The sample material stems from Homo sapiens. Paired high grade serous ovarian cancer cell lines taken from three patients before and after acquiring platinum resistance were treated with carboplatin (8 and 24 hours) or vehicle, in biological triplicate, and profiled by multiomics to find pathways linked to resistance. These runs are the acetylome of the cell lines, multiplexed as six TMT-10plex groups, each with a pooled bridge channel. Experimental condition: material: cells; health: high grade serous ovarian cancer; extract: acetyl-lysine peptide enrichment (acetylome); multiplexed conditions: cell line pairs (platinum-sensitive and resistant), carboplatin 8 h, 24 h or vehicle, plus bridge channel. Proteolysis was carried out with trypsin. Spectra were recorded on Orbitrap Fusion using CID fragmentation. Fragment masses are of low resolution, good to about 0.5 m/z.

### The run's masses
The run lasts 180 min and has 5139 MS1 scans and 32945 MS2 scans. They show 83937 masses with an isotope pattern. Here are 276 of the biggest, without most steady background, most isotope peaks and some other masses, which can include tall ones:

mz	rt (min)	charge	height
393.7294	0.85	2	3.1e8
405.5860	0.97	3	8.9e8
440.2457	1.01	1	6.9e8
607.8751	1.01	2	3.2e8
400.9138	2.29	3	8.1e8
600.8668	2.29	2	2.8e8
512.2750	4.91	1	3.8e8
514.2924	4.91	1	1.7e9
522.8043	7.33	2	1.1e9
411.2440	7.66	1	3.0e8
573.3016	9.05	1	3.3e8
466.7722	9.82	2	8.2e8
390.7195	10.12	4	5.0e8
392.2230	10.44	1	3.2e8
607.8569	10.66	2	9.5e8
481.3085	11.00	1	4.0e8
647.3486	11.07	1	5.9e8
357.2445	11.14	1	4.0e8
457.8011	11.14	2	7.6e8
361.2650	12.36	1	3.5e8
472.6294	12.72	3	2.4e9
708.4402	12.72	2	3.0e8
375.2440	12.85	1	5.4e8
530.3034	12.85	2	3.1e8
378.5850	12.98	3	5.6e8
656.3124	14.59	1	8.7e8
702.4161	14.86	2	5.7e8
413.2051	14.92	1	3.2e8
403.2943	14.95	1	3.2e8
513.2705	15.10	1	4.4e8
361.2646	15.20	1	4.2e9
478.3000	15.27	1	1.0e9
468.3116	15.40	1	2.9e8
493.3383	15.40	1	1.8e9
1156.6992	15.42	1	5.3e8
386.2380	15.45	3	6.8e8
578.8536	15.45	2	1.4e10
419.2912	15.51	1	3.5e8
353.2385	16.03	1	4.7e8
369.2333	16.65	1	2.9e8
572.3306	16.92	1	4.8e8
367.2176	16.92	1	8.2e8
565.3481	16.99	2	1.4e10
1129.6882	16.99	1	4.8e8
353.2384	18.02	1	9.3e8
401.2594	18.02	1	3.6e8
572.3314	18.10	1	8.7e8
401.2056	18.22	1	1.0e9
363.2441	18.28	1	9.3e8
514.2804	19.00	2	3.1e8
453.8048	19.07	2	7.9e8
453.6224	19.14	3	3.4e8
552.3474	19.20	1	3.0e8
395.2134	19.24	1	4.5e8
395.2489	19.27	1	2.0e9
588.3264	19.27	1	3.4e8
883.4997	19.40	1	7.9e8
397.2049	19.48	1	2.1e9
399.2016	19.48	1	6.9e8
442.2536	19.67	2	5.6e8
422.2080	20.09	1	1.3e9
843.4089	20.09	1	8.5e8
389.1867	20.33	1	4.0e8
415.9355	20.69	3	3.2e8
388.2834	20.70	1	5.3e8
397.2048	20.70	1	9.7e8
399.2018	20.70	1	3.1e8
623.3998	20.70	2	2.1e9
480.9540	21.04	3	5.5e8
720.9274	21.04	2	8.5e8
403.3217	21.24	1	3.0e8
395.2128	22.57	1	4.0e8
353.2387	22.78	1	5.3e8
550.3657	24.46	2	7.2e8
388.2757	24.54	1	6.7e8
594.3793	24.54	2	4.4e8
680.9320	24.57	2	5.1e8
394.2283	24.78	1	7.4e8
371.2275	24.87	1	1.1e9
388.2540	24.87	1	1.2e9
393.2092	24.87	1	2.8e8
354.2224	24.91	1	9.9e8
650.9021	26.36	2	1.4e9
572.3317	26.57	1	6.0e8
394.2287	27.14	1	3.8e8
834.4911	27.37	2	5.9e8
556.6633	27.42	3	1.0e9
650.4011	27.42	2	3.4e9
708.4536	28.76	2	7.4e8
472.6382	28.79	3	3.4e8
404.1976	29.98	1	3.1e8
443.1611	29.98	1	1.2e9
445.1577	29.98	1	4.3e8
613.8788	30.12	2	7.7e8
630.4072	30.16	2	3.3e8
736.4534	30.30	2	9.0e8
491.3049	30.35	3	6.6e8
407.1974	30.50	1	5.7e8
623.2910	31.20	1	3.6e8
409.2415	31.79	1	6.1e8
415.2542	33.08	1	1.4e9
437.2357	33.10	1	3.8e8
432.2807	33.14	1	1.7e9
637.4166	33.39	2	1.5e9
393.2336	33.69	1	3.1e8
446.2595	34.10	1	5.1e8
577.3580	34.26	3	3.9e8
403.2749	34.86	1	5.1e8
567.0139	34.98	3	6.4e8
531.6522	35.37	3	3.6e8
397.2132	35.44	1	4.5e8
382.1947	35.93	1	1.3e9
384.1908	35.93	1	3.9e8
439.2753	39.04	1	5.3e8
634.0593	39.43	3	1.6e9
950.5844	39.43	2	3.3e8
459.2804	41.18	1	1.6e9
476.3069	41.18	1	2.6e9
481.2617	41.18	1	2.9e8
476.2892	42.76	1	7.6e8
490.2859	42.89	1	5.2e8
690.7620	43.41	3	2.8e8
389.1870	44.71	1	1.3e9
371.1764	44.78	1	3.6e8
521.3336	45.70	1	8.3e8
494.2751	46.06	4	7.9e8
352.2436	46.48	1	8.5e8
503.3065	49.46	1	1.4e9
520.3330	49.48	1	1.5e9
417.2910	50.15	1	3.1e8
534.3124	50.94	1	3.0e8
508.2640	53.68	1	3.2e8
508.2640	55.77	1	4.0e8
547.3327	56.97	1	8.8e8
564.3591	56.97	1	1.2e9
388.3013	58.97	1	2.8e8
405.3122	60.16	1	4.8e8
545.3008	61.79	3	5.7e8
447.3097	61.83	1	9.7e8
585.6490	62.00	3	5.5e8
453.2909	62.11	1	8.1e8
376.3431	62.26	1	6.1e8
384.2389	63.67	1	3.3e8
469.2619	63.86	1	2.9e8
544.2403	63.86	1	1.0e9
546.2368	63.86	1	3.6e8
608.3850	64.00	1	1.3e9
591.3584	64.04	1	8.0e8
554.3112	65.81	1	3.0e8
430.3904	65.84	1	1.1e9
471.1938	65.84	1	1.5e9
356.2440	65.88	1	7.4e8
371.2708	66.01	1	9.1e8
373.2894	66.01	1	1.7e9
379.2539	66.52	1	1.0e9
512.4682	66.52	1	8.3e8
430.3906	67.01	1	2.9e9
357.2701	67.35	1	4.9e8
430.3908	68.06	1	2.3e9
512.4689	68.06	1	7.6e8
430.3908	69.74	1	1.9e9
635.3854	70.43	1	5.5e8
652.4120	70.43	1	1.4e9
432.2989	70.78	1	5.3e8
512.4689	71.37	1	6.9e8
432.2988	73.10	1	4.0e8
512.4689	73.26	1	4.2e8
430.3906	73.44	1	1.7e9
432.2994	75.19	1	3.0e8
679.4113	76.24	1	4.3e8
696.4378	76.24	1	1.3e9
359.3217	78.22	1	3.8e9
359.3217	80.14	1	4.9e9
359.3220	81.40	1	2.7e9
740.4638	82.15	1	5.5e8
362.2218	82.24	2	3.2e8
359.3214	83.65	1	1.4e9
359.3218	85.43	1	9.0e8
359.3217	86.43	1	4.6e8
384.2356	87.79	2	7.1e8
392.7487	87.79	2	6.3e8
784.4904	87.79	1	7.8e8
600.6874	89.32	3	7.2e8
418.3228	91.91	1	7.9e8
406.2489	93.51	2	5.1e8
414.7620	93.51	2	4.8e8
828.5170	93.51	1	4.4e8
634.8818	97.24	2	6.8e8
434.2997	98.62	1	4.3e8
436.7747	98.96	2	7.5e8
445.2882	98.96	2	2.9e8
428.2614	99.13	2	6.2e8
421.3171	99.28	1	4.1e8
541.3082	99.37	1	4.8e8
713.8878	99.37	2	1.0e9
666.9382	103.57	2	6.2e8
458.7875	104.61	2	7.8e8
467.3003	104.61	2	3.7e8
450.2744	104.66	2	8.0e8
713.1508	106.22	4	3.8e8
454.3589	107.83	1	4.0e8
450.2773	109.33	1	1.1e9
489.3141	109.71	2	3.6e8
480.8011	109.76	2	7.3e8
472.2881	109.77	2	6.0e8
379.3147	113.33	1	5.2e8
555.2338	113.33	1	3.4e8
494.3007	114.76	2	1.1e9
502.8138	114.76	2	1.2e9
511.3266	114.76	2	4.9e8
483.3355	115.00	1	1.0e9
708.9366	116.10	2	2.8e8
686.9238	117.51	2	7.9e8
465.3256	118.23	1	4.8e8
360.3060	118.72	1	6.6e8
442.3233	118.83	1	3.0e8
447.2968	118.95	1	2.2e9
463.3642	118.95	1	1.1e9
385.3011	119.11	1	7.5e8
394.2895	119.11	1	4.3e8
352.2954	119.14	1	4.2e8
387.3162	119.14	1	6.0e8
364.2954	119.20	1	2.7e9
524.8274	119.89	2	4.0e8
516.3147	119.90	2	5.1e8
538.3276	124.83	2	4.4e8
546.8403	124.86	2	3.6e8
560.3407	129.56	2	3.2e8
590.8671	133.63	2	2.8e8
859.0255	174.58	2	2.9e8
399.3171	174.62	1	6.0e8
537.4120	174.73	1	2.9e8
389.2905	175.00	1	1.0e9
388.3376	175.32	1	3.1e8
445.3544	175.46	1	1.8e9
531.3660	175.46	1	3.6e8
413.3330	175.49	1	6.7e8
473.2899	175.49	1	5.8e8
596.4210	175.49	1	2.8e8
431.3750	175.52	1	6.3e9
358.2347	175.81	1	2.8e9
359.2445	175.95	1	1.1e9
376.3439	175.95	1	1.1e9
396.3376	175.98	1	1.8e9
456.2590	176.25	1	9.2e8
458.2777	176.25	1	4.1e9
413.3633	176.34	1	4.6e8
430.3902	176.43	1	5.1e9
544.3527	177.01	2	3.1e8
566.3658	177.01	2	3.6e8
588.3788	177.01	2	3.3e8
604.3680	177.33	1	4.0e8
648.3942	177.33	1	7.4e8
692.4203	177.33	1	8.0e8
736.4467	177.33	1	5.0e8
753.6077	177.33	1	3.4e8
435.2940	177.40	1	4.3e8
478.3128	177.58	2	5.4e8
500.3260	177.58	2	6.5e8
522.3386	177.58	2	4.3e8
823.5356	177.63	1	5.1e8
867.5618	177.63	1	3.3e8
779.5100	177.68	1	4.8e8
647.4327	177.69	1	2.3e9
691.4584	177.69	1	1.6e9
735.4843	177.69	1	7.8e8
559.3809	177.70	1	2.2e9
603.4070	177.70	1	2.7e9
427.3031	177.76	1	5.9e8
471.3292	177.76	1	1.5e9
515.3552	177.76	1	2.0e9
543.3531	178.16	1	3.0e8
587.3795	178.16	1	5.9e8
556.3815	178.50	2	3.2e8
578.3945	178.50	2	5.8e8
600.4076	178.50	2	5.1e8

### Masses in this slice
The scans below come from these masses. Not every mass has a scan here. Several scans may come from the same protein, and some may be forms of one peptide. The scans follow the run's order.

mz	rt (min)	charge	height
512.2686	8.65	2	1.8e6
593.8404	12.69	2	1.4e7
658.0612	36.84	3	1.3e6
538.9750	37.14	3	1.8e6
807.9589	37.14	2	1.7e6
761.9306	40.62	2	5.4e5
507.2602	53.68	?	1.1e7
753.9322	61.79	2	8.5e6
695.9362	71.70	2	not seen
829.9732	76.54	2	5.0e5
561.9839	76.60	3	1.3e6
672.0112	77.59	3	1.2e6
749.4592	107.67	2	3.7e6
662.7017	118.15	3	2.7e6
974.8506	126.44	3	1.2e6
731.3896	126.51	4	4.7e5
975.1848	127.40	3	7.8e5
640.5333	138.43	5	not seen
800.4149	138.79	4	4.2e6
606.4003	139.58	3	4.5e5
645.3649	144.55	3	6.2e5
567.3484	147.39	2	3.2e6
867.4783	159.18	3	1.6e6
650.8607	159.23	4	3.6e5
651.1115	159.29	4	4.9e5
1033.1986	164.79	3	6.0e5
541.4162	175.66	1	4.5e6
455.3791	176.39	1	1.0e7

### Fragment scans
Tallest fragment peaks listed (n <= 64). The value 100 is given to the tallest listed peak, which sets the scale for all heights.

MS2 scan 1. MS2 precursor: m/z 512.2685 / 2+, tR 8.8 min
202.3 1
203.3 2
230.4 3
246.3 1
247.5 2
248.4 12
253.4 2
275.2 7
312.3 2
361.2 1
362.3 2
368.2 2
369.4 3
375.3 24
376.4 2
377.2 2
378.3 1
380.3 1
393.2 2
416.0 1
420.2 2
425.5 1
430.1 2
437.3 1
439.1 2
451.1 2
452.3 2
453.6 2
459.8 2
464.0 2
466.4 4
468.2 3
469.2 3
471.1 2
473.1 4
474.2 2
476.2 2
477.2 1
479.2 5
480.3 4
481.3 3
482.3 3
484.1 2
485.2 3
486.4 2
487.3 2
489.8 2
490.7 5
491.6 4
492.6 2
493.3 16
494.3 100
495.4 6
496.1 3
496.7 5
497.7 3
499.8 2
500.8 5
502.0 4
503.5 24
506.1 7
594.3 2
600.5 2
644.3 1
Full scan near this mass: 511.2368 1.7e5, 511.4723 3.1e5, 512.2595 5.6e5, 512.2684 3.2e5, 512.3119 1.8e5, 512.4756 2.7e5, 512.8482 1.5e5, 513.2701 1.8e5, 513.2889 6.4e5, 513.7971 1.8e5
Best candidate: no confident match

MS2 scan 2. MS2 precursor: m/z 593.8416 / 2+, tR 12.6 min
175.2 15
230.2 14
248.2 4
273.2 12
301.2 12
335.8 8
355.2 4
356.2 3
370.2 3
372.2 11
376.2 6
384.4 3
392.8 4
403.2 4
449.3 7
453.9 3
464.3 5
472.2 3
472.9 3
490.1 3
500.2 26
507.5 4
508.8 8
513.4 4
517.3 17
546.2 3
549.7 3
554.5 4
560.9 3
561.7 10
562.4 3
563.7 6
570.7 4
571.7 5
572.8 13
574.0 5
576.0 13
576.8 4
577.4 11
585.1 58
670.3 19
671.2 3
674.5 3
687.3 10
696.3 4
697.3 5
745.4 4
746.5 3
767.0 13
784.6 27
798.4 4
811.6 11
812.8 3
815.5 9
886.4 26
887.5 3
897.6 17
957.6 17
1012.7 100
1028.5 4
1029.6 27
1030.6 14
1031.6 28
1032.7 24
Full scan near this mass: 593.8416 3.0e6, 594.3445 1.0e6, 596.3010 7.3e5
Best candidate: [TMT6plex]-AAQK[Acetyl]NIDR
Assignment confidence: 99%
Source protein: E3 ubiquitin-protein transferase MAEA (MAEA, Q7L5Y9)
Peak assignments: 175.2 (y1 +R); 403.2 (y3 +ID); 517.3 (y4 +N); 687.3 (y5 +K[Acetyl]); 815.5 (y6 +Q); 886.4 (y7 +A); 301.2 (b1 +[TMT6plex]-A); 372.2 (b2 +A); 500.2 (b3 +Q); 670.3 (b4 +K[Acetyl]); 784.6 (b5 +N); 897.6 (b6 +I); 1012.7 (b7 +D); 798.4 (y6-NH3); 273.2 (a1); 585.1 (precursor-H2O(2+)); 671.2 (b4 13C); 887.5 (y7 13C)

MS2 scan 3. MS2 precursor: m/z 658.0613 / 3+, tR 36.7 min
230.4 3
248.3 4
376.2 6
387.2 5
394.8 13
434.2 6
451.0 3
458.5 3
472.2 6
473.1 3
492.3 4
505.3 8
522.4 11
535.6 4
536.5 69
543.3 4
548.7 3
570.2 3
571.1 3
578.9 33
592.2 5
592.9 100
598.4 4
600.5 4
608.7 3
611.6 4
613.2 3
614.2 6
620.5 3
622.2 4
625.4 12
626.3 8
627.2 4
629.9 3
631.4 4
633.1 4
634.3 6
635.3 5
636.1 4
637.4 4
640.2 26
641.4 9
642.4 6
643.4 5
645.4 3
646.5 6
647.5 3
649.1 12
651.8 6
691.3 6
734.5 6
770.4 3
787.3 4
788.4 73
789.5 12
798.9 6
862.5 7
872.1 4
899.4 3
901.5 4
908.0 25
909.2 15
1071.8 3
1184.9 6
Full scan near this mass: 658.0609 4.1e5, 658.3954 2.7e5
Best candidate: [TMT6plex]-K[TMT6plex]GEK[Acetyl]QIPGEEK[TMT6plex]
Assignment confidence: 99%
Source protein: Bromodomain-containing protein 7 (BRD7, Q9NPI1)
Peak assignments: 376.2 (y1 +K[TMT6plex]); 505.3 (y2 +E); 634.3 (y3 +E); 691.3 (y4 +G); 788.4 (y5 +P); 394.8 (y5(2+)); 901.5 (y6 +I); 600.5 (y8(2+) +K[Acetyl]Q); 387.2 (b3(2+) +[TMT6plex]-K[TMT6plex]GE); 472.2 (b4(2+) +K[Acetyl]); 536.5 (b5(2+) +Q); 592.9 (b6(2+) +I); 734.5 (b9(2+) +PGE); 798.9 (b10(2+) +E); 770.4 (y5-H2O); 789.5 (y5 13C)

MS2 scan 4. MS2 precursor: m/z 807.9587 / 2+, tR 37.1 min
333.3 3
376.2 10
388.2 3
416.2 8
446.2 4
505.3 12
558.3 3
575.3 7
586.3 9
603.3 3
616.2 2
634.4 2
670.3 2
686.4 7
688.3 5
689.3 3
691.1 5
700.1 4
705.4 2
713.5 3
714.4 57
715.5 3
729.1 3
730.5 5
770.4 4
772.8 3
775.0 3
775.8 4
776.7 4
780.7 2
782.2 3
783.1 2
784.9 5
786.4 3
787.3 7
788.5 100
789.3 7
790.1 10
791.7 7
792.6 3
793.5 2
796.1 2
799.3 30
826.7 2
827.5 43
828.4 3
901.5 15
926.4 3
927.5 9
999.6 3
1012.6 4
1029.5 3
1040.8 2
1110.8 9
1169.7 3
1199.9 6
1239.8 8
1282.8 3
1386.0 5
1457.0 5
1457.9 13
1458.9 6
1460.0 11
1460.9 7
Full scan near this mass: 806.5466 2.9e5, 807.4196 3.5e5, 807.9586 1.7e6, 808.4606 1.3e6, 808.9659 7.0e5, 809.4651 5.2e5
Compared with scan 3, this peptide measures about 357.26 Da lighter. The peaks in common include scan 3's y1, y2, y3, y5 and y6.
Best candidate: [TMT6plex]-GEK[Acetyl]QIPGEEK[TMT6plex]
Assignment confidence: 99%
Source protein: Bromodomain-containing protein 7 (BRD7, Q9NPI1)
Peak assignments: 376.2 (y1 +K[TMT6plex]); 505.3 (y2 +E); 634.4 (y3 +E); 788.5 (y5 +PG); 901.5 (y6 +I); 1029.5 (y7 +Q); 416.2 (b2 +[TMT6plex]-GE); 586.3 (b3 +K[Acetyl]); 714.4 (b4 +Q); 827.5 (b5 +I); 1110.8 (b8 +PGE); 770.4 (y5-H2O); 1012.6 (y7-NH3); 388.2 (a2); 558.3 (a3); 686.4 (a4); 799.3 (precursor-H2O(2+)); 715.5 (b4 13C); 828.4 (b5 13C)

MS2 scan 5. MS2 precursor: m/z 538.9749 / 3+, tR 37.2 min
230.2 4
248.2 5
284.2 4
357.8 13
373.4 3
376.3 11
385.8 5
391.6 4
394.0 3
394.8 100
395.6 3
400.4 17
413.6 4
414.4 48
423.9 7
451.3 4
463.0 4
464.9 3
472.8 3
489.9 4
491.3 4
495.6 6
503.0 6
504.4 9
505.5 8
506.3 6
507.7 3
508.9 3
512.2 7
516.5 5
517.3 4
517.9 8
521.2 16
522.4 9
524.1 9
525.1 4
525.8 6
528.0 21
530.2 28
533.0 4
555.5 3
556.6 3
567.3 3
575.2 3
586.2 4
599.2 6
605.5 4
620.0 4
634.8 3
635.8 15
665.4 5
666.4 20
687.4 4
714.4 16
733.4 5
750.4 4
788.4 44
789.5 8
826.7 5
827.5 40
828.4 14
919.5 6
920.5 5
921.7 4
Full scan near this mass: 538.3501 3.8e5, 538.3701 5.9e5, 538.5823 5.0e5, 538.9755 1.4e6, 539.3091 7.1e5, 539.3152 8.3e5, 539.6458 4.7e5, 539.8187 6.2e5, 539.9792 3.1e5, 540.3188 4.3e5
Same neutral mass as scan 4, at another charge and at about the same time. Recurring here: that scan's b4, b5, y1 and y5.
Best candidate: [TMT6plex]-GEK[Acetyl]QIPGEEK[TMT6plex]
Assignment confidence: 98%
Source protein: Bromodomain-containing protein 7 (BRD7, Q9NPI1)
Peak assignments: 376.3 (y1 +K[TMT6plex]); 788.4 (y5); 394.8 (y5(2+)); 451.3 (y6(2+) +I); 714.4 (b4); 357.8 (b4(2+)); 827.5 (b5 +I); 414.4 (b5(2+)); 491.3 (b7(2+) +PG); 789.5 (y5 13C); 828.4 (b5 13C)

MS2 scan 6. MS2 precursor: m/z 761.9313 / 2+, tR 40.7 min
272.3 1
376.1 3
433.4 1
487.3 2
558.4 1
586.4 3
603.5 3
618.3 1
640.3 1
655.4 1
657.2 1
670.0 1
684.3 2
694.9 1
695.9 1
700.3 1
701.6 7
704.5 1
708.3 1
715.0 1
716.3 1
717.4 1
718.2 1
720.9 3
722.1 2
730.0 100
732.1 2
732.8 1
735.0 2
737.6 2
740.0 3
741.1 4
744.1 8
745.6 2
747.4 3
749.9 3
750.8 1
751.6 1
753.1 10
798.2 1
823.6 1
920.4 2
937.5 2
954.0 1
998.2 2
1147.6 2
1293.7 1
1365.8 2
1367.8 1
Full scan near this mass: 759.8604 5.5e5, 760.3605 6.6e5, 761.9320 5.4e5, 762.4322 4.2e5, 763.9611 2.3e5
Best candidate: [TMT6plex]-SK[Acetyl]VGDM[Oxidation]LEK[TMT6plex]
Assignment confidence: 90%
Source protein: PCI domain-containing protein 2 (PCID2, Q5JVF3)
Peak assignments: 376.1 (y1 +K[TMT6plex]); 586.4 (b3 +[TMT6plex]-SK[Acetyl]V); 1147.6 (b8); 747.4 (y4-H2O); 753.1 (precursor-H2O(2+))

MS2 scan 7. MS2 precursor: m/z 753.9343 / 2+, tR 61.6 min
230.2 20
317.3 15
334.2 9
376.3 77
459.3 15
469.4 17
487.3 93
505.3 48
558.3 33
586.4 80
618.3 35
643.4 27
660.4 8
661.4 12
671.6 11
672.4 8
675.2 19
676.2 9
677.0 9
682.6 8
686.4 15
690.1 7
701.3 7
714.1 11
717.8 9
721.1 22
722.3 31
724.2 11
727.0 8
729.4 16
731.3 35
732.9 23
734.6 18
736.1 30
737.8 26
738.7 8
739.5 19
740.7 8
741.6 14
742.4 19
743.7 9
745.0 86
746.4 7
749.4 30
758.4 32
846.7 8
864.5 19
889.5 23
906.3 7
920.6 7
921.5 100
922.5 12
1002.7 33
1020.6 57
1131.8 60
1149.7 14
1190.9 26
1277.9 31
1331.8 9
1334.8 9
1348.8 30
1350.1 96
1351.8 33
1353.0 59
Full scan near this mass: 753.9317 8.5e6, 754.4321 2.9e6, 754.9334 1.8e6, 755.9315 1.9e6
Best candidate: [TMT6plex]-SK[Acetyl]VGDMLEK[TMT6plex]
Assignment confidence: 99%
Source protein: PCI domain-containing protein 2 (PCID2, Q5JVF3)
Peak assignments: 376.3 (y1 +K[TMT6plex]); 505.3 (y2 +E); 618.3 (y3 +L); 749.4 (y4 +M); 864.5 (y5 +D); 921.5 (y6 +G); 1020.6 (y7 +V); 317.3 (b1 +[TMT6plex]-S); 487.3 (b2 +K[Acetyl]); 586.4 (b3 +V); 643.4 (b4 +G); 758.4 (b5 +D); 889.5 (b6 +M); 1002.7 (b7 +L); 469.4 (b2-H2O); 459.3 (a2); 558.3 (a3); 745.0 (precursor-H2O(2+)); 922.5 (y6 13C)

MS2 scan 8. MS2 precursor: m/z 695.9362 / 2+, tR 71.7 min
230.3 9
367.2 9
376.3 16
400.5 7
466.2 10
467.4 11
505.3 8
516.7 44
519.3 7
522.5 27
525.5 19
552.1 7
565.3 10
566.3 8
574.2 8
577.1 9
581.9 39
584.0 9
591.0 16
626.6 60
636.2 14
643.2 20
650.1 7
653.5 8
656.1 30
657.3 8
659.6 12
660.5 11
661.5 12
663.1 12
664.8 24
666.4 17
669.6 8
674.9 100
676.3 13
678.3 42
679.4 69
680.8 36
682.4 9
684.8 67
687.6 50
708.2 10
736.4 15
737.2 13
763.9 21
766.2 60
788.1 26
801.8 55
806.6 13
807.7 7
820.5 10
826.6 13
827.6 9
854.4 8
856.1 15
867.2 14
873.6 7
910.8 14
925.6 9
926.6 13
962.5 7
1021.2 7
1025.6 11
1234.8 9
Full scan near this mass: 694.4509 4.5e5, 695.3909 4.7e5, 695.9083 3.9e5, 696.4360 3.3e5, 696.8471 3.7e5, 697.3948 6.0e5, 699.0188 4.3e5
Best candidate: [TMT6plex]-HVVFGFVK[TMT6plex]
Assignment confidence: 90%
Source protein: E3 SUMO-protein ligase RanBP2 (RANBP2, P49792)
Peak assignments: 376.3 (y1 +K[TMT6plex]); 679.4 (y4 +GFV); 826.6 (y5 +F); 925.6 (y6 +V); 367.2 (b1 +[TMT6plex]-H); 466.2 (b2 +V); 565.3 (b3 +V); 827.6 (y5 13C)

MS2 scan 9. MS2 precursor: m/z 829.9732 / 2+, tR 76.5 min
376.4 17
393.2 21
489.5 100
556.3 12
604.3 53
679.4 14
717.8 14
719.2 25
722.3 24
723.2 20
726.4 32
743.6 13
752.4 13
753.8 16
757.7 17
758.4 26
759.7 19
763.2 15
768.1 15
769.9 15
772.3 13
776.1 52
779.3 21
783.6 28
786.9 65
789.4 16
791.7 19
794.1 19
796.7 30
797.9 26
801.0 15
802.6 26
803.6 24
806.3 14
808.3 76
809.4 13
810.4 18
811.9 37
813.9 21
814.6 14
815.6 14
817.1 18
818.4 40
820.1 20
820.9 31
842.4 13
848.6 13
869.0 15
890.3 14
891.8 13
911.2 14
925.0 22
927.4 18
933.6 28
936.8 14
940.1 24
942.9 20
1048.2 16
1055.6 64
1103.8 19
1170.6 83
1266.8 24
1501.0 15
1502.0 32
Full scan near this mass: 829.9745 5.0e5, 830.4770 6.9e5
Best candidate: [TMT6plex]-YYK[Acetyl]TIDDLK[TMT6plex]
Assignment confidence: 99%
Source protein: Keratin, type I cytoskeletal 10 (KRT10, P13645) (or a close relative), a common contaminant
Peak assignments: 376.4 (y1 +K[TMT6plex]); 489.5 (y2 +L); 604.3 (y3 +D); 719.2 (y4 +D); 933.6 (y6 +TI); 1103.8 (y7 +K[Acetyl]); 1266.8 (y8 +Y); 393.2 (b1 +[TMT6plex]-Y); 556.3 (b2 +Y); 726.4 (b3 +K[Acetyl]); 1055.6 (b6 +TID); 1170.6 (b7 +D); 810.4 (b4-NH3); 820.9 (precursor-H2O(2+))

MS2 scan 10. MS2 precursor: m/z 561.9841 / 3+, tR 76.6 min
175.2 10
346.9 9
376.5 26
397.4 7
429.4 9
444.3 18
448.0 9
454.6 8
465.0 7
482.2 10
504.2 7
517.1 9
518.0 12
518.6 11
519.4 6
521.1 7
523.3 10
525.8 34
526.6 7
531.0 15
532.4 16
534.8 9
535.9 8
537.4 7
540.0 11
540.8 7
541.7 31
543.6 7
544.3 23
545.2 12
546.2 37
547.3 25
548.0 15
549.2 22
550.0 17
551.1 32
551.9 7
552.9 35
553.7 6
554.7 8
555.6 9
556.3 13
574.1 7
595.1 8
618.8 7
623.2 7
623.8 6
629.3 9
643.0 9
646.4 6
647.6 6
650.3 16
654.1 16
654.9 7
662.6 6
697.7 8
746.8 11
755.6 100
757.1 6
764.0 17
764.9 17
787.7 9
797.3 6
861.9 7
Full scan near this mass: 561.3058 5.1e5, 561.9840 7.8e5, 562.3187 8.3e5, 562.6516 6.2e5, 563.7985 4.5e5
Best candidate: [TMT6plex]-RLFLQFTTGTDR
Assignment confidence: 99%
Source protein: Ubiquitin-protein ligase E3A (UBE3A, Q05086)
Peak assignments: 175.2 (y1 +R); 448.0 (y4 +GTD); 549.2 (y5 +T); 650.3 (y6 +T); 797.3 (y7 +F); 646.4 (b3 +[TMT6plex]-RLF); 444.3 (b5(2+) +LQ); 518.0 (b6(2+) +F); 618.8 (b8(2+) +TT); 647.6 (b9(2+) +G); 755.6 (b11(2+) +TD); 556.3 (precursor-H2O(3+))

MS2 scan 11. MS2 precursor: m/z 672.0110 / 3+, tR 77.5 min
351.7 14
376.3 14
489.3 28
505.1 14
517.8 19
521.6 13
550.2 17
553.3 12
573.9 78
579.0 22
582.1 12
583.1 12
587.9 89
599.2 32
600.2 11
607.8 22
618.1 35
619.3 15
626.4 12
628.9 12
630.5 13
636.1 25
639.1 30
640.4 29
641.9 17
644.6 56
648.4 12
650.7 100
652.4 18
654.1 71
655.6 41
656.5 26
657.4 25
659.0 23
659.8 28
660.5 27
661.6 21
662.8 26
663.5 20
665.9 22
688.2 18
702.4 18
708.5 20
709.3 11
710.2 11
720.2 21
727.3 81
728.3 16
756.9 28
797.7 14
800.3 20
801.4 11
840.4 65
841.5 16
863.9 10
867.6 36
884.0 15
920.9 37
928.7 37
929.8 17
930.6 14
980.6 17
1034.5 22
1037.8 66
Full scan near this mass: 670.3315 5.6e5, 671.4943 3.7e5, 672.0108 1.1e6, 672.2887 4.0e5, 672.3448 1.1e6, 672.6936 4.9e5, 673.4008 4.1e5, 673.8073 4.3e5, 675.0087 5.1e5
Best candidate: [TMT6plex]-QNFTFLGHIQTC[Carbamidomethyl]YR
Assignment confidence: 99%
Source protein: Midasin (MDN1, Q9NU22)
Peak assignments: 599.2 (y4); 727.3 (y5 +Q); 840.4 (y6 +I); 489.3 (y7(2+) +H); 1034.5 (y8 +G); 517.8 (y8(2+)); 619.3 (b3 +[TMT6plex]-QNF); 587.9 (b8(2+)); 644.6 (b9(2+) +I); 708.5 (b10(2+) +Q); 920.9 (b13(2+) +TC[Carbamidomethyl]Y); 710.2 (y5-NH3); 702.4 (b4-H2O); 600.2 (y4 13C); 728.3 (y5 13C); 841.5 (y6 13C)

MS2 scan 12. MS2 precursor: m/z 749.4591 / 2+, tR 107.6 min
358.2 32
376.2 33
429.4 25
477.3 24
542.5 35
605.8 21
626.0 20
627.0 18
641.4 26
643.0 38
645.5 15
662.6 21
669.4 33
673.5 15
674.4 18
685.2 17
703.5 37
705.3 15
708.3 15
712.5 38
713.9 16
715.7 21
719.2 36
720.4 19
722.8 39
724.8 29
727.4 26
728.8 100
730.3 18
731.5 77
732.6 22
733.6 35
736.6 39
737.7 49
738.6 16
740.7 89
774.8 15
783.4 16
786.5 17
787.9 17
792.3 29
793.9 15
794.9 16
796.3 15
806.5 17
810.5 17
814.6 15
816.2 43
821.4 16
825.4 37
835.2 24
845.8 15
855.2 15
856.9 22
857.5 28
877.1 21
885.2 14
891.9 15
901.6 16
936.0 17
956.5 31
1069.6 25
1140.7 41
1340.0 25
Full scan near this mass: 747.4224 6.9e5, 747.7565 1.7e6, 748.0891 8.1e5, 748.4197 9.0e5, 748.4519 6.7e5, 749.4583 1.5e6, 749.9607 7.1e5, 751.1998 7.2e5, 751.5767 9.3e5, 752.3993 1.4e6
Best candidate: [TMT6plex]-QALVAIFTHLR
Assignment confidence: 99%
Source protein: Cytoplasmic dynein 1 heavy chain 1 (DYNC1H1, Q14204)
Peak assignments: 673.5 (y5); 786.5 (y6 +I); 857.5 (y7 +A); 956.5 (y8 +V); 1069.6 (y9 +L); 1140.7 (y10 +A); 358.2 (b1 +[TMT6plex]-Q); 542.5 (b3 +AL); 641.4 (b4 +V); 712.5 (b5 +A); 662.6 (b10(2+)); 429.4 (b2 or y7(2+)); 740.7 (precursor-H2O(2+))

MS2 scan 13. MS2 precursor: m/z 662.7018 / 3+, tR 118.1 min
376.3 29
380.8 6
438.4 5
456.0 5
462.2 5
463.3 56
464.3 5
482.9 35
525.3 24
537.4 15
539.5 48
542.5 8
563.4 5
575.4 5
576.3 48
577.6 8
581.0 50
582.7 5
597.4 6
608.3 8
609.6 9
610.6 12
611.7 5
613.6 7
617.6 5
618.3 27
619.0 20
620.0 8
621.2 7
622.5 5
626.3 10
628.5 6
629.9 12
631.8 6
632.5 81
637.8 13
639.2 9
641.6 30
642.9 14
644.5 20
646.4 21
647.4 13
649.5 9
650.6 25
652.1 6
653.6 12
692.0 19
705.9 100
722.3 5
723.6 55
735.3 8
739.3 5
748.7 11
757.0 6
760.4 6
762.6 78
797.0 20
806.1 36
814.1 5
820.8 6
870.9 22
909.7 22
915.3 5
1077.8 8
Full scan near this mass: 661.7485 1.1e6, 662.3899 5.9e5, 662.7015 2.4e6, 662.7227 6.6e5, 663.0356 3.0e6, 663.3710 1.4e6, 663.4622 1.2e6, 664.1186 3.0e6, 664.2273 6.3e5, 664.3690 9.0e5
Best candidate: [TMT6plex]-ETHYFGLWFLSK[TMT6plex]
Assignment confidence: 99%
Source protein: Tyrosine-protein phosphatase non-receptor type 14 (PTPN14, Q15678)
Peak assignments: 376.3 (y1 +K[TMT6plex]); 463.3 (y2 +S); 576.3 (y3 +L); 723.6 (y4 +F); 909.7 (y5 +W); 597.4 (b3 +[TMT6plex]-ETH); 760.4 (b4 +Y); 380.8 (b4(2+)); 482.9 (b6(2+) +FG); 1077.8 (b7 +L); 539.5 (b7(2+)); 632.5 (b8(2+) +W); 705.9 (b9(2+) +F); 762.6 (b10(2+) +L); 806.1 (b11(2+) +S); 797.0 (b11-H2O(2+)); 464.3 (y2 13C)

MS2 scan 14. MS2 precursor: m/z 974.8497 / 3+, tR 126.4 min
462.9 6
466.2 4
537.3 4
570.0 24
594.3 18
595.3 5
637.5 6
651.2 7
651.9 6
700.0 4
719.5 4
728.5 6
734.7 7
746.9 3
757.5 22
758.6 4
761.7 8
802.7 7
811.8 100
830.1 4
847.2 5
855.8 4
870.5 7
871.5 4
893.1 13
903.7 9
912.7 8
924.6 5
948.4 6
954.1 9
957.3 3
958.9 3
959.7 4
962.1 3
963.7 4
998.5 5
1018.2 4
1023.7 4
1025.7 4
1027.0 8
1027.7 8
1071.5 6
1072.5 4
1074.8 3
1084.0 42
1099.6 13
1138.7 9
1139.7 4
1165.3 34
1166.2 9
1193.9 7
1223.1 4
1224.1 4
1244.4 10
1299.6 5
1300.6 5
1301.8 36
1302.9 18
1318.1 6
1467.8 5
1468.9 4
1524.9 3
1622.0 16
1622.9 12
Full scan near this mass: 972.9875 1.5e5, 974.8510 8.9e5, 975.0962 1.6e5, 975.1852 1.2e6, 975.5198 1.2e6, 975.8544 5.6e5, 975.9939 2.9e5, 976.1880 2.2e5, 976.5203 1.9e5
Best candidate: [TMT6plex]-HVPVVYVDYPGPASLTQIYGTFNR
Assignment confidence: 99%
Source protein: Cytoplasmic dynein 1 heavy chain 1 (DYNC1H1, Q14204)
Peak assignments: 537.3 (y4); 594.3 (y5 +G); 757.5 (y6 +Y); 870.5 (y7 +I); 998.5 (y8 +Q); 1099.6 (y9 +T); 1299.6 (y11 +SL); 1467.8 (y13 +PA); 734.7 (y13(2+)); 1524.9 (y14 +G); 1622.0 (y15 +P); 811.8 (y15(2+)); 893.1 (y16(2+) +Y); 761.7 (b5); 924.6 (b6 +Y); 462.9 (b6(2+)); 1023.7 (b7 +V); 1138.7 (b8 +D); 570.0 (b8(2+)); 1301.8 (b9 +Y); 700.0 (b10(2+) +P); 728.5 (b11(2+) +G); 912.7 (b15(2+)); 1027.0 (b17(2+) +TQ); 1084.0 (b18(2+) +I); 1165.3 (b19(2+) +Y); 1193.9 (b20(2+) +G); 1244.4 (b21(2+) +T); 903.7 (b15-H2O(2+)); 954.1 (b16-H2O(2+)); 595.3 (y5 13C); 758.6 (y6 13C); 871.5 (y7 13C); 1139.7 (b8 13C); 1300.6 (y11 13C); 1302.9 (b9 13C); 1468.9 (y13 13C); 1622.9 (y15 13C)

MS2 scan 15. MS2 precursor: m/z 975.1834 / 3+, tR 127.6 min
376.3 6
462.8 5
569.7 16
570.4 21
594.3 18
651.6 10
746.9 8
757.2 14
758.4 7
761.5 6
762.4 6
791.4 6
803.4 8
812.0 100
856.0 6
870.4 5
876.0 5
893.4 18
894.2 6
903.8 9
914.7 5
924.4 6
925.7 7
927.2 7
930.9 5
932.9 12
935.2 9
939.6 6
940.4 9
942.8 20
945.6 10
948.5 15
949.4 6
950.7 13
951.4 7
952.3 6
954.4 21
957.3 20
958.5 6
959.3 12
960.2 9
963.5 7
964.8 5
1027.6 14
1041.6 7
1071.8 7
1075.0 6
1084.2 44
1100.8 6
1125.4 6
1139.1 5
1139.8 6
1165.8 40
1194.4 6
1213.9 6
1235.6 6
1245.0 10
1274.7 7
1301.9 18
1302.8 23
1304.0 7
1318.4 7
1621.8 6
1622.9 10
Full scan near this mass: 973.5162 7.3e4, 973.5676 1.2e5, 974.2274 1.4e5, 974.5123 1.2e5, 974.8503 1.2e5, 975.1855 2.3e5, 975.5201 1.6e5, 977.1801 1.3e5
Compared with scan 14, this peptide measures about 1.00 Da heavier. Shared peaks include that scan's b18(2+), b19(2+), b20(2+), y5, y6, y7, y15(2+) and y16(2+).
Best candidate: [TMT6plex]-HVPVVYVDYPGPASLTQ[Deamidated]IYGTFNR
Assignment confidence: 80%
Source protein: Cytoplasmic dynein 1 heavy chain 1 (DYNC1H1, Q14204), if the peptide is right
Peak assignments: 594.3 (y5); 757.2 (y6 +Y); 870.4 (y7 +I); 1100.8 (y9 +TQ[Deamidated]); 1622.9 (y15); 812.0 (y15(2+)); 893.4 (y16(2+) +Y); 761.5 (b5); 462.8 (b6(2+) +Y); 569.7 (b8(2+) +VD); 1301.9 (b9 +Y); 651.6 (b9(2+)); 856.0 (b14(2+)); 1027.6 (b17(2+) +LTQ[Deamidated]); 1084.2 (b18(2+) +I); 1165.8 (b19(2+) +Y); 1194.4 (b20(2+) +G); 1245.0 (b21(2+) +T); 1318.4 (b22(2+) +F); 903.8 (b15-H2O(2+)); 758.4 (y6 13C)

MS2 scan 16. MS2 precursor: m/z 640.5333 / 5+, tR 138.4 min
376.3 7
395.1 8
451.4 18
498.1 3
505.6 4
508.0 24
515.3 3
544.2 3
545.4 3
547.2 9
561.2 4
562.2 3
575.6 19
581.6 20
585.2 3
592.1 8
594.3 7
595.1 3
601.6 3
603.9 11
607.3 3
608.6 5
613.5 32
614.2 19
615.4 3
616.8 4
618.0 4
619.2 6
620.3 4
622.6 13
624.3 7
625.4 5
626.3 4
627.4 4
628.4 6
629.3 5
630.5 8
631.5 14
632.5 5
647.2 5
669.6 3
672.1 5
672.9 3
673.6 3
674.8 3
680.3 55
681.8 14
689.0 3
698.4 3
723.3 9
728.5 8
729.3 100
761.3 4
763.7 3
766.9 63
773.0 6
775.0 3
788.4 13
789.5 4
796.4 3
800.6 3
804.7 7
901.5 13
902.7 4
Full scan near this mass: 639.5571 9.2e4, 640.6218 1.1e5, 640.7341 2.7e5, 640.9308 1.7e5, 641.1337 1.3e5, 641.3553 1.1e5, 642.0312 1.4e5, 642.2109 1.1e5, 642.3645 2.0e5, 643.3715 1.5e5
Best candidate: [TMT6plex]-SVEGWILFVTGVHEEATEEDIHDK[TMT6plex]
Assignment confidence: 99%
Source protein: RNA-binding protein 8A (RBM8A, Q9Y5S9)
Peak assignments: 376.3 (y1 +K[TMT6plex]); 628.4 (y3 +HD); 613.5 (y14(3+)); 680.3 (y16(3+) +VT); 729.3 (y17(3+) +F); 766.9 (y18(3+) +L); 788.4 (b5); 901.5 (b6 +I); 451.4 (b6(2+)); 508.0 (b7(2+) +L); 581.6 (b8(2+) +F); 789.5 (b5 13C)

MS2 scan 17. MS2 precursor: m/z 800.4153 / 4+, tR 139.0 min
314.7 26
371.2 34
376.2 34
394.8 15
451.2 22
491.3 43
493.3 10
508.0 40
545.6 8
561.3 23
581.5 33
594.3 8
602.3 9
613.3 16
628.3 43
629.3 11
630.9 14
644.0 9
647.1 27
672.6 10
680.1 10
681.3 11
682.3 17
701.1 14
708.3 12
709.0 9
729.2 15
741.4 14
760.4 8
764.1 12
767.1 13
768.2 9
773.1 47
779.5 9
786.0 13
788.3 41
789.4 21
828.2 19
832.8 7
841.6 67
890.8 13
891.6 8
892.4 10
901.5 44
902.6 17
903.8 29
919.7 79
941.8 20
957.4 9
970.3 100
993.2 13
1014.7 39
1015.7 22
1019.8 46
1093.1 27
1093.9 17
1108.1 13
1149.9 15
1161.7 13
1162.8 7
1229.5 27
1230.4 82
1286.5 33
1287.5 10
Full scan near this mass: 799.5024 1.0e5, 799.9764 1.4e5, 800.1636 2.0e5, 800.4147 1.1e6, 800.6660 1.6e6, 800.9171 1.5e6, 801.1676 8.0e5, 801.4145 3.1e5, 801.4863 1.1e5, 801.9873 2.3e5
Same neutral mass as scan 16, in a different charge state. Shared peaks include that scan's b5, b6, b7(2+), b8(2+), y1, y3, y16(3+) and y17(3+).
Best candidate: [TMT6plex]-SVEGWILFVTGVHEEATEEDIHDK[TMT6plex]
Assignment confidence: 99%
Source protein: RNA-binding protein 8A (RBM8A, Q9Y5S9)
Peak assignments: 376.2 (y1 +K[TMT6plex]); 491.3 (y2 +D); 628.3 (y3 +H); 314.7 (y3(2+)); 741.4 (y4 +I); 371.2 (y4(2+)); 493.3 (y6(2+) +ED); 1286.5 (y9 +ATE); 644.0 (y9(2+)); 773.1 (y11(2+) +EE); 841.6 (y12(2+) +H); 561.3 (y12(3+)); 890.8 (y13(2+) +V); 919.7 (y14(2+) +G); 970.3 (y15(2+) +T); 647.1 (y15(3+)); 1019.8 (y16(2+) +V); 680.1 (y16(3+)); 1093.1 (y17(2+) +F); 729.2 (y17(3+)); 1149.9 (y18(2+) +L); 602.3 (b4); 788.3 (b5 +W); 901.5 (b6 +I); 1014.7 (b7 +L); 508.0 (b7(2+)); 1161.7 (b8 +F); 581.5 (b8(2+)); 828.2 (b13(2+)); 892.4 (b14(2+) +E); 957.4 (b15(2+) +E); 1229.5 (b20(2+)); 903.8 (b22(3+) +IH); 760.4 (a5); 629.3 (y3 13C); 789.4 (b5 13C); 902.6 (b6 13C); 1015.7 (b7 13C); 1162.8 (b8 13C); 1287.5 (y9 13C)

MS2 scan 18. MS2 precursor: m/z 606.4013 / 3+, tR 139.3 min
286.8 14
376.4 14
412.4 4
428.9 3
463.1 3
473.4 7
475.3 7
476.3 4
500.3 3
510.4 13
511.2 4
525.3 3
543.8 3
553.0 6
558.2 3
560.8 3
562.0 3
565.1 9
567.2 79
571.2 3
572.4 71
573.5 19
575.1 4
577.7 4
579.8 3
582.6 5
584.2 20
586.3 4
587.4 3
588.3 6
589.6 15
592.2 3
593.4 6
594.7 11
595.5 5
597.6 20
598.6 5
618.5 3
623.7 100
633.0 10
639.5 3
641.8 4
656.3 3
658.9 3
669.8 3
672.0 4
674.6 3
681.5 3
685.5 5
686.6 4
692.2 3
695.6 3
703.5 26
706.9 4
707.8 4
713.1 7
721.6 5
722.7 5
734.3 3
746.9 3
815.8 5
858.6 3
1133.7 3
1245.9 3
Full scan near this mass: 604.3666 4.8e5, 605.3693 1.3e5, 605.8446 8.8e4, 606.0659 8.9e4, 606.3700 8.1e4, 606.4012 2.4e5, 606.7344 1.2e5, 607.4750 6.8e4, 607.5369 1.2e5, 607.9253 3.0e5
Best candidate: [TMT6plex]-RMILIYLLPVK[TMT6plex]
Assignment confidence: 99%
Source protein: PCI domain-containing protein 2 (PCID2, Q5JVF3)
Peak assignments: 376.4 (y1 +K[TMT6plex]); 475.3 (y2 +V); 572.4 (y3 +P); 286.8 (y3(2+)); 685.5 (y4 +L); 594.7 (y8(2+)); 428.9 (b5(2+)); 510.4 (b6(2+) +Y); 567.2 (b7(2+) +L); 1245.9 (b8 +L); 623.7 (b8(2+)); 672.0 (b9(2+) +P); 721.6 (b10(2+) +V); 573.5 (y3 13C)

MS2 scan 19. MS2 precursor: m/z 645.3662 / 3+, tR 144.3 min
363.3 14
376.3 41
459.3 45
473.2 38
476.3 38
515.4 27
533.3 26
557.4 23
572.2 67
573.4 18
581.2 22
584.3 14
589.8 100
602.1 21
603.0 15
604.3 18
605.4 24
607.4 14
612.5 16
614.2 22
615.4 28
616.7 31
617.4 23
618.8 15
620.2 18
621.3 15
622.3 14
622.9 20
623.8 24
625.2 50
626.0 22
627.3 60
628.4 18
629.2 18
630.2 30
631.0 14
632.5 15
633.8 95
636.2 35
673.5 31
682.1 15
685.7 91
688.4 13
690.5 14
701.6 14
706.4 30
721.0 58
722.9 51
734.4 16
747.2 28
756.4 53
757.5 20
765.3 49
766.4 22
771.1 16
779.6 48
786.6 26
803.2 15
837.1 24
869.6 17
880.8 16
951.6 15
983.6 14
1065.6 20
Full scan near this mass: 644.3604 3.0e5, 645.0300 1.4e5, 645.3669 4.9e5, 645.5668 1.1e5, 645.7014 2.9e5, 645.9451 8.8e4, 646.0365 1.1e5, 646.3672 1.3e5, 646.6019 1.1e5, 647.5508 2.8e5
Best candidate: [TMT6plex]-SVVSYWNLALIFHR
Assignment confidence: 99%
Source protein: E3 SUMO-protein ligase RanBP2 (RANBP2, P49792) (or a close relative)
Peak assignments: 459.3 (y3 +FHR); 572.2 (y4 +I); 685.7 (y5 +L); 756.4 (y6 +A); 869.6 (y7 +L); 983.6 (y8 +N); 515.4 (b3 +[TMT6plex]-SVV); 765.3 (b5 +SY); 951.6 (b6 +W); 1065.6 (b7 +N); 533.3 (b7(2+)); 589.8 (b8(2+) +L); 625.2 (b9(2+) +A); 682.1 (b10(2+) +L); 880.8 (b13(2+) +IFH); 584.3 (b4-H2O); 573.4 (y4 13C); 757.5 (y6 13C); 766.4 (b5 13C)

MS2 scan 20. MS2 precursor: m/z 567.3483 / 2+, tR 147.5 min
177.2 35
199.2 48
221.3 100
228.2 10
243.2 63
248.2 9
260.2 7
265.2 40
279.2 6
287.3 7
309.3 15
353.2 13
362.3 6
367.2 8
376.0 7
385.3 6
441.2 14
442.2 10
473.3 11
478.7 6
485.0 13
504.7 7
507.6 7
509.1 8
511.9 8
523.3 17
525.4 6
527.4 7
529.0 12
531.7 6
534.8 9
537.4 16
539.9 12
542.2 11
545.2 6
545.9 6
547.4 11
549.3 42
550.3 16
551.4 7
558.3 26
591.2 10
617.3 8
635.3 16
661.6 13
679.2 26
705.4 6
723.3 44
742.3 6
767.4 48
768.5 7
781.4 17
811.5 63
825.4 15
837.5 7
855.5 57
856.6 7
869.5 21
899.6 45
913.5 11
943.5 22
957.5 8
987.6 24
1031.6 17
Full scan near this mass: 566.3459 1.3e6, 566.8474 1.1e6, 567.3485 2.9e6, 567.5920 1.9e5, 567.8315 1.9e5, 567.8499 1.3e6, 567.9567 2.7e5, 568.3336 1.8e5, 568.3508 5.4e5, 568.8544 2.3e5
Best candidate: no confident match

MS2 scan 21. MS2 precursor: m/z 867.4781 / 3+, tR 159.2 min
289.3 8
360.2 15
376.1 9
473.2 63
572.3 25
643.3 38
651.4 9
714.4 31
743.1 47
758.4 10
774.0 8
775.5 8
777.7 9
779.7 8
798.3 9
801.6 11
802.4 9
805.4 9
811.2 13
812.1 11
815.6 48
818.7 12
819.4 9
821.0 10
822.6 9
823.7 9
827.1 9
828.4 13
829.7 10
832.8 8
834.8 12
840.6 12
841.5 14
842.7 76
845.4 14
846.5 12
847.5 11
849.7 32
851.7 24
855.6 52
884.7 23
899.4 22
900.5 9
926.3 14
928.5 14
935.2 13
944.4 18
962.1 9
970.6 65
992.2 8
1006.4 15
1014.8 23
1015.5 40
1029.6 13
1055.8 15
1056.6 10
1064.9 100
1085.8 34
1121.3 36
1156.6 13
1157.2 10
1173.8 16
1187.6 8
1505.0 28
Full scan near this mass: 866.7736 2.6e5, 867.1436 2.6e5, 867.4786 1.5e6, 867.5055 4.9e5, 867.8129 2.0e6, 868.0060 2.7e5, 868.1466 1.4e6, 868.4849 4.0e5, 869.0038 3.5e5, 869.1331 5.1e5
Best candidate: [TMT6plex]-LGVMLVGWGGNNGSTLTAAVLANR
Assignment confidence: 99%
Source protein: Inositol-3-phosphate synthase 1 (ISYNA1, Q9NPH2)
Peak assignments: 289.3 (y2 +NR); 360.2 (y3 +A); 473.2 (y4 +L); 572.3 (y5 +V); 643.3 (y6 +A); 714.4 (y7 +A); 815.6 (y8 +T); 928.5 (y9 +L); 1029.6 (y10 +T); 758.4 (y16(2+)); 851.7 (y17(2+) +W); 899.4 (b7); 1085.8 (b8 +W); 743.1 (b13(2+)); 944.4 (b17(2+)); 1015.5 (b19(2+) +AA); 1064.9 (b20(2+) +V); 1121.3 (b21(2+) +L); 884.7 (b16-H2O(2+)); 935.2 (b17-H2O(2+)); 970.6 (b18-H2O(2+)); 1055.8 (b20-H2O(2+)); 842.7 (b6 or y17-H2O(2+)); 1156.6 (b22(2+) or y12-NH3); 900.5 (b7 13C)

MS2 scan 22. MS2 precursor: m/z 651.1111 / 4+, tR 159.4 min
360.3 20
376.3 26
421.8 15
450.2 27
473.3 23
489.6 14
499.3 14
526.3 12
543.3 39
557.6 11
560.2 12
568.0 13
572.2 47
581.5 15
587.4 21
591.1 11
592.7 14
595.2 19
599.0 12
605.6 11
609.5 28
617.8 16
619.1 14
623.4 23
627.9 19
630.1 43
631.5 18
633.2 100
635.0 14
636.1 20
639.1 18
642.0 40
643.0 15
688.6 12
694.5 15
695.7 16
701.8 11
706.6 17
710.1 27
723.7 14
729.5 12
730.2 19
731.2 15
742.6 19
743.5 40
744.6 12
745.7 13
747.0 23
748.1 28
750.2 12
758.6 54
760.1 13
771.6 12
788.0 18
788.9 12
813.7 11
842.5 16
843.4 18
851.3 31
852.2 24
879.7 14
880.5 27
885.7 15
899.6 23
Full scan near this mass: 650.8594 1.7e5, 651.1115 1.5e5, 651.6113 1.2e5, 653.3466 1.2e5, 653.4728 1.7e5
Best candidate: [TMT6plex]-LGVMLVGWGGNNGSTLTAAVLANR as its M+1 isotope
Assignment confidence: 98%
Source protein: Inositol-3-phosphate synthase 1 (ISYNA1, Q9NPH2)
Peak assignments: 360.3 (y3 +ANR); 473.3 (y4 +L); 572.2 (y5 +V); 587.4 (y12(2+)); 730.2 (y15(2+) +GNN); 758.6 (y16(2+) +G); 851.3 (y17(2+) +W); 499.3 (b3 +[TMT6plex]-LGV); 743.5 (b5 +ML); 842.5 (b6 +V); 899.6 (b7 +G); 744.6 (b5 13C)

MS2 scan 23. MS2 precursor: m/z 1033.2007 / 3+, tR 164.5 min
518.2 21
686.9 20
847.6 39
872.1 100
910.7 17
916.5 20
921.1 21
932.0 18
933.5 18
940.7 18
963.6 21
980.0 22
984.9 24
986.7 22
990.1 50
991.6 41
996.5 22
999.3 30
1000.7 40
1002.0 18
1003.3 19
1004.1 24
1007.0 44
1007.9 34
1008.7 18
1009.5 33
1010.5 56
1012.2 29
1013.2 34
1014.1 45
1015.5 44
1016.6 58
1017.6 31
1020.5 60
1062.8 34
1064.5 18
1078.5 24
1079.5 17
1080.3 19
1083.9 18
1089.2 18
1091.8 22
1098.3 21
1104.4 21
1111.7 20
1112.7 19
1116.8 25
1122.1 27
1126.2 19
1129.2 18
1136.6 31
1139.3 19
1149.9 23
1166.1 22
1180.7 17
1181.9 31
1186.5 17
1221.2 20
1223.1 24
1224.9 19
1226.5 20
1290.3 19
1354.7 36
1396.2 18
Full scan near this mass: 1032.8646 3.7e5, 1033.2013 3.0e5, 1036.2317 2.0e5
Best candidate: [TMT6plex]-ELTTEIDNNIEQISSYK[Acetyl]SEITELR as its M+1 isotope
Assignment confidence: 85%
Source protein: Keratin, type I cytoskeletal 10 (KRT10, P13645) (or a close relative), a common contaminant
Peak assignments: 518.2 (y4); 847.6 (y7 +SEI); 1180.7 (y9 +YK[Acetyl]); 1354.7 (y11 +SS); 916.5 (b6); 872.1 (b13(2+)); 1290.3 (b20(2+)); 1116.8 (b17-H2O(2+))

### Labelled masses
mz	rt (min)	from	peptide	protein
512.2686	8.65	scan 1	unlabelled	-
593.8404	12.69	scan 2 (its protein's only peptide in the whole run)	[TMT6plex]-AAQK[Acetyl]NIDR	MAEA (rests on one peptide)
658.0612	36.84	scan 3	[TMT6plex]-K[TMT6plex]GEK[Acetyl]QIPGEEK[TMT6plex]	BRD7
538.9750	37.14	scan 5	[TMT6plex]-GEK[Acetyl]QIPGEEK[TMT6plex]	BRD7
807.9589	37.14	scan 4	[TMT6plex]-GEK[Acetyl]QIPGEEK[TMT6plex]	BRD7
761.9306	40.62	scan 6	[TMT6plex]-SK[Acetyl]VGDM[Oxidation]LEK[TMT6plex]	PCID2
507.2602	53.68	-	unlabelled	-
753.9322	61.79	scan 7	[TMT6plex]-SK[Acetyl]VGDMLEK[TMT6plex]	PCID2
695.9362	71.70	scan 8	[TMT6plex]-HVVFGFVK[TMT6plex]	RANBP2
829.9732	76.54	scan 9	[TMT6plex]-YYK[Acetyl]TIDDLK[TMT6plex]	KRT10 (or a close relative), a contaminant
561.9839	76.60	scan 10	[TMT6plex]-RLFLQFTTGTDR	UBE3A
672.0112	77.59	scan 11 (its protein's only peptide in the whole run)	[TMT6plex]-QNFTFLGHIQTC[Carbamidomethyl]YR	MDN1 (rests on one peptide)
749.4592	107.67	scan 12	[TMT6plex]-QALVAIFTHLR	DYNC1H1
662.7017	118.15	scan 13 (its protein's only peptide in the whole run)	[TMT6plex]-ETHYFGLWFLSK[TMT6plex]	PTPN14 (rests on one peptide)
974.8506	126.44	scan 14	[TMT6plex]-HVPVVYVDYPGPASLTQIYGTFNR	DYNC1H1
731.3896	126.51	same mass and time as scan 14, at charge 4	[TMT6plex]-HVPVVYVDYPGPASLTQIYGTFNR	DYNC1H1
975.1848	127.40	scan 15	[TMT6plex]-HVPVVYVDYPGPASLTQ[Deamidated]IYGTFNR (uncertain)	DYNC1H1, if the peptide is right
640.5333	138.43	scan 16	[TMT6plex]-SVEGWILFVTGVHEEATEEDIHDK[TMT6plex]	RBM8A
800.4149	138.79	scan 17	[TMT6plex]-SVEGWILFVTGVHEEATEEDIHDK[TMT6plex]	RBM8A
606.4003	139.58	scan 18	[TMT6plex]-RMILIYLLPVK[TMT6plex]	PCID2
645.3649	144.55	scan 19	[TMT6plex]-SVVSYWNLALIFHR	RANBP2 (or a close relative)
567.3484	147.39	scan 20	unlabelled	-
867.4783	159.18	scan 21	[TMT6plex]-LGVMLVGWGGNNGSTLTAAVLANR	ISYNA1
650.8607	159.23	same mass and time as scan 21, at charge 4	[TMT6plex]-LGVMLVGWGGNNGSTLTAAVLANR	ISYNA1
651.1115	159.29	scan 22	[TMT6plex]-LGVMLVGWGGNNGSTLTAAVLANR as its M+1 isotope	ISYNA1
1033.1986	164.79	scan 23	[TMT6plex]-ELTTEIDNNIEQISSYK[Acetyl]SEITELR as its M+1 isotope	KRT10 (or a close relative), a contaminant
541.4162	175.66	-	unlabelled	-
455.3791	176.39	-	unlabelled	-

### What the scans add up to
- Scans 3, 4 and 5: 2 peptides of Bromodomain-containing protein 7 (BRD7, Q9NPI1). These scans cover residues 68-78 of its 651 residues.
- Scans 6, 7 and 18: 2 peptides of PCI domain-containing protein 2 (PCID2, Q5JVF3). These scans cover residues 132-140 and 249-259 of its 399 residues.
- Scans 8 and 19: 2 peptides of E3 SUMO-protein ligase RanBP2 (RANBP2, P49792). These scans cover residues 676-689 and 3186-3193 of its 3224 residues. 1 of the peptides could also come from a close relative.
- Scans 9 and 23: 2 peptides of Keratin, type I cytoskeletal 10 (KRT10, P13645), a common contaminant. These scans cover residues 199-207 and 346-369 of its 584 residues.
- Scans 12 and 14: 2 peptides of Cytoplasmic dynein 1 heavy chain 1 (DYNC1H1, Q14204). These scans cover residues 355-365 and 2730-2753 of its 4646 residues. Scan 15 may belong here too.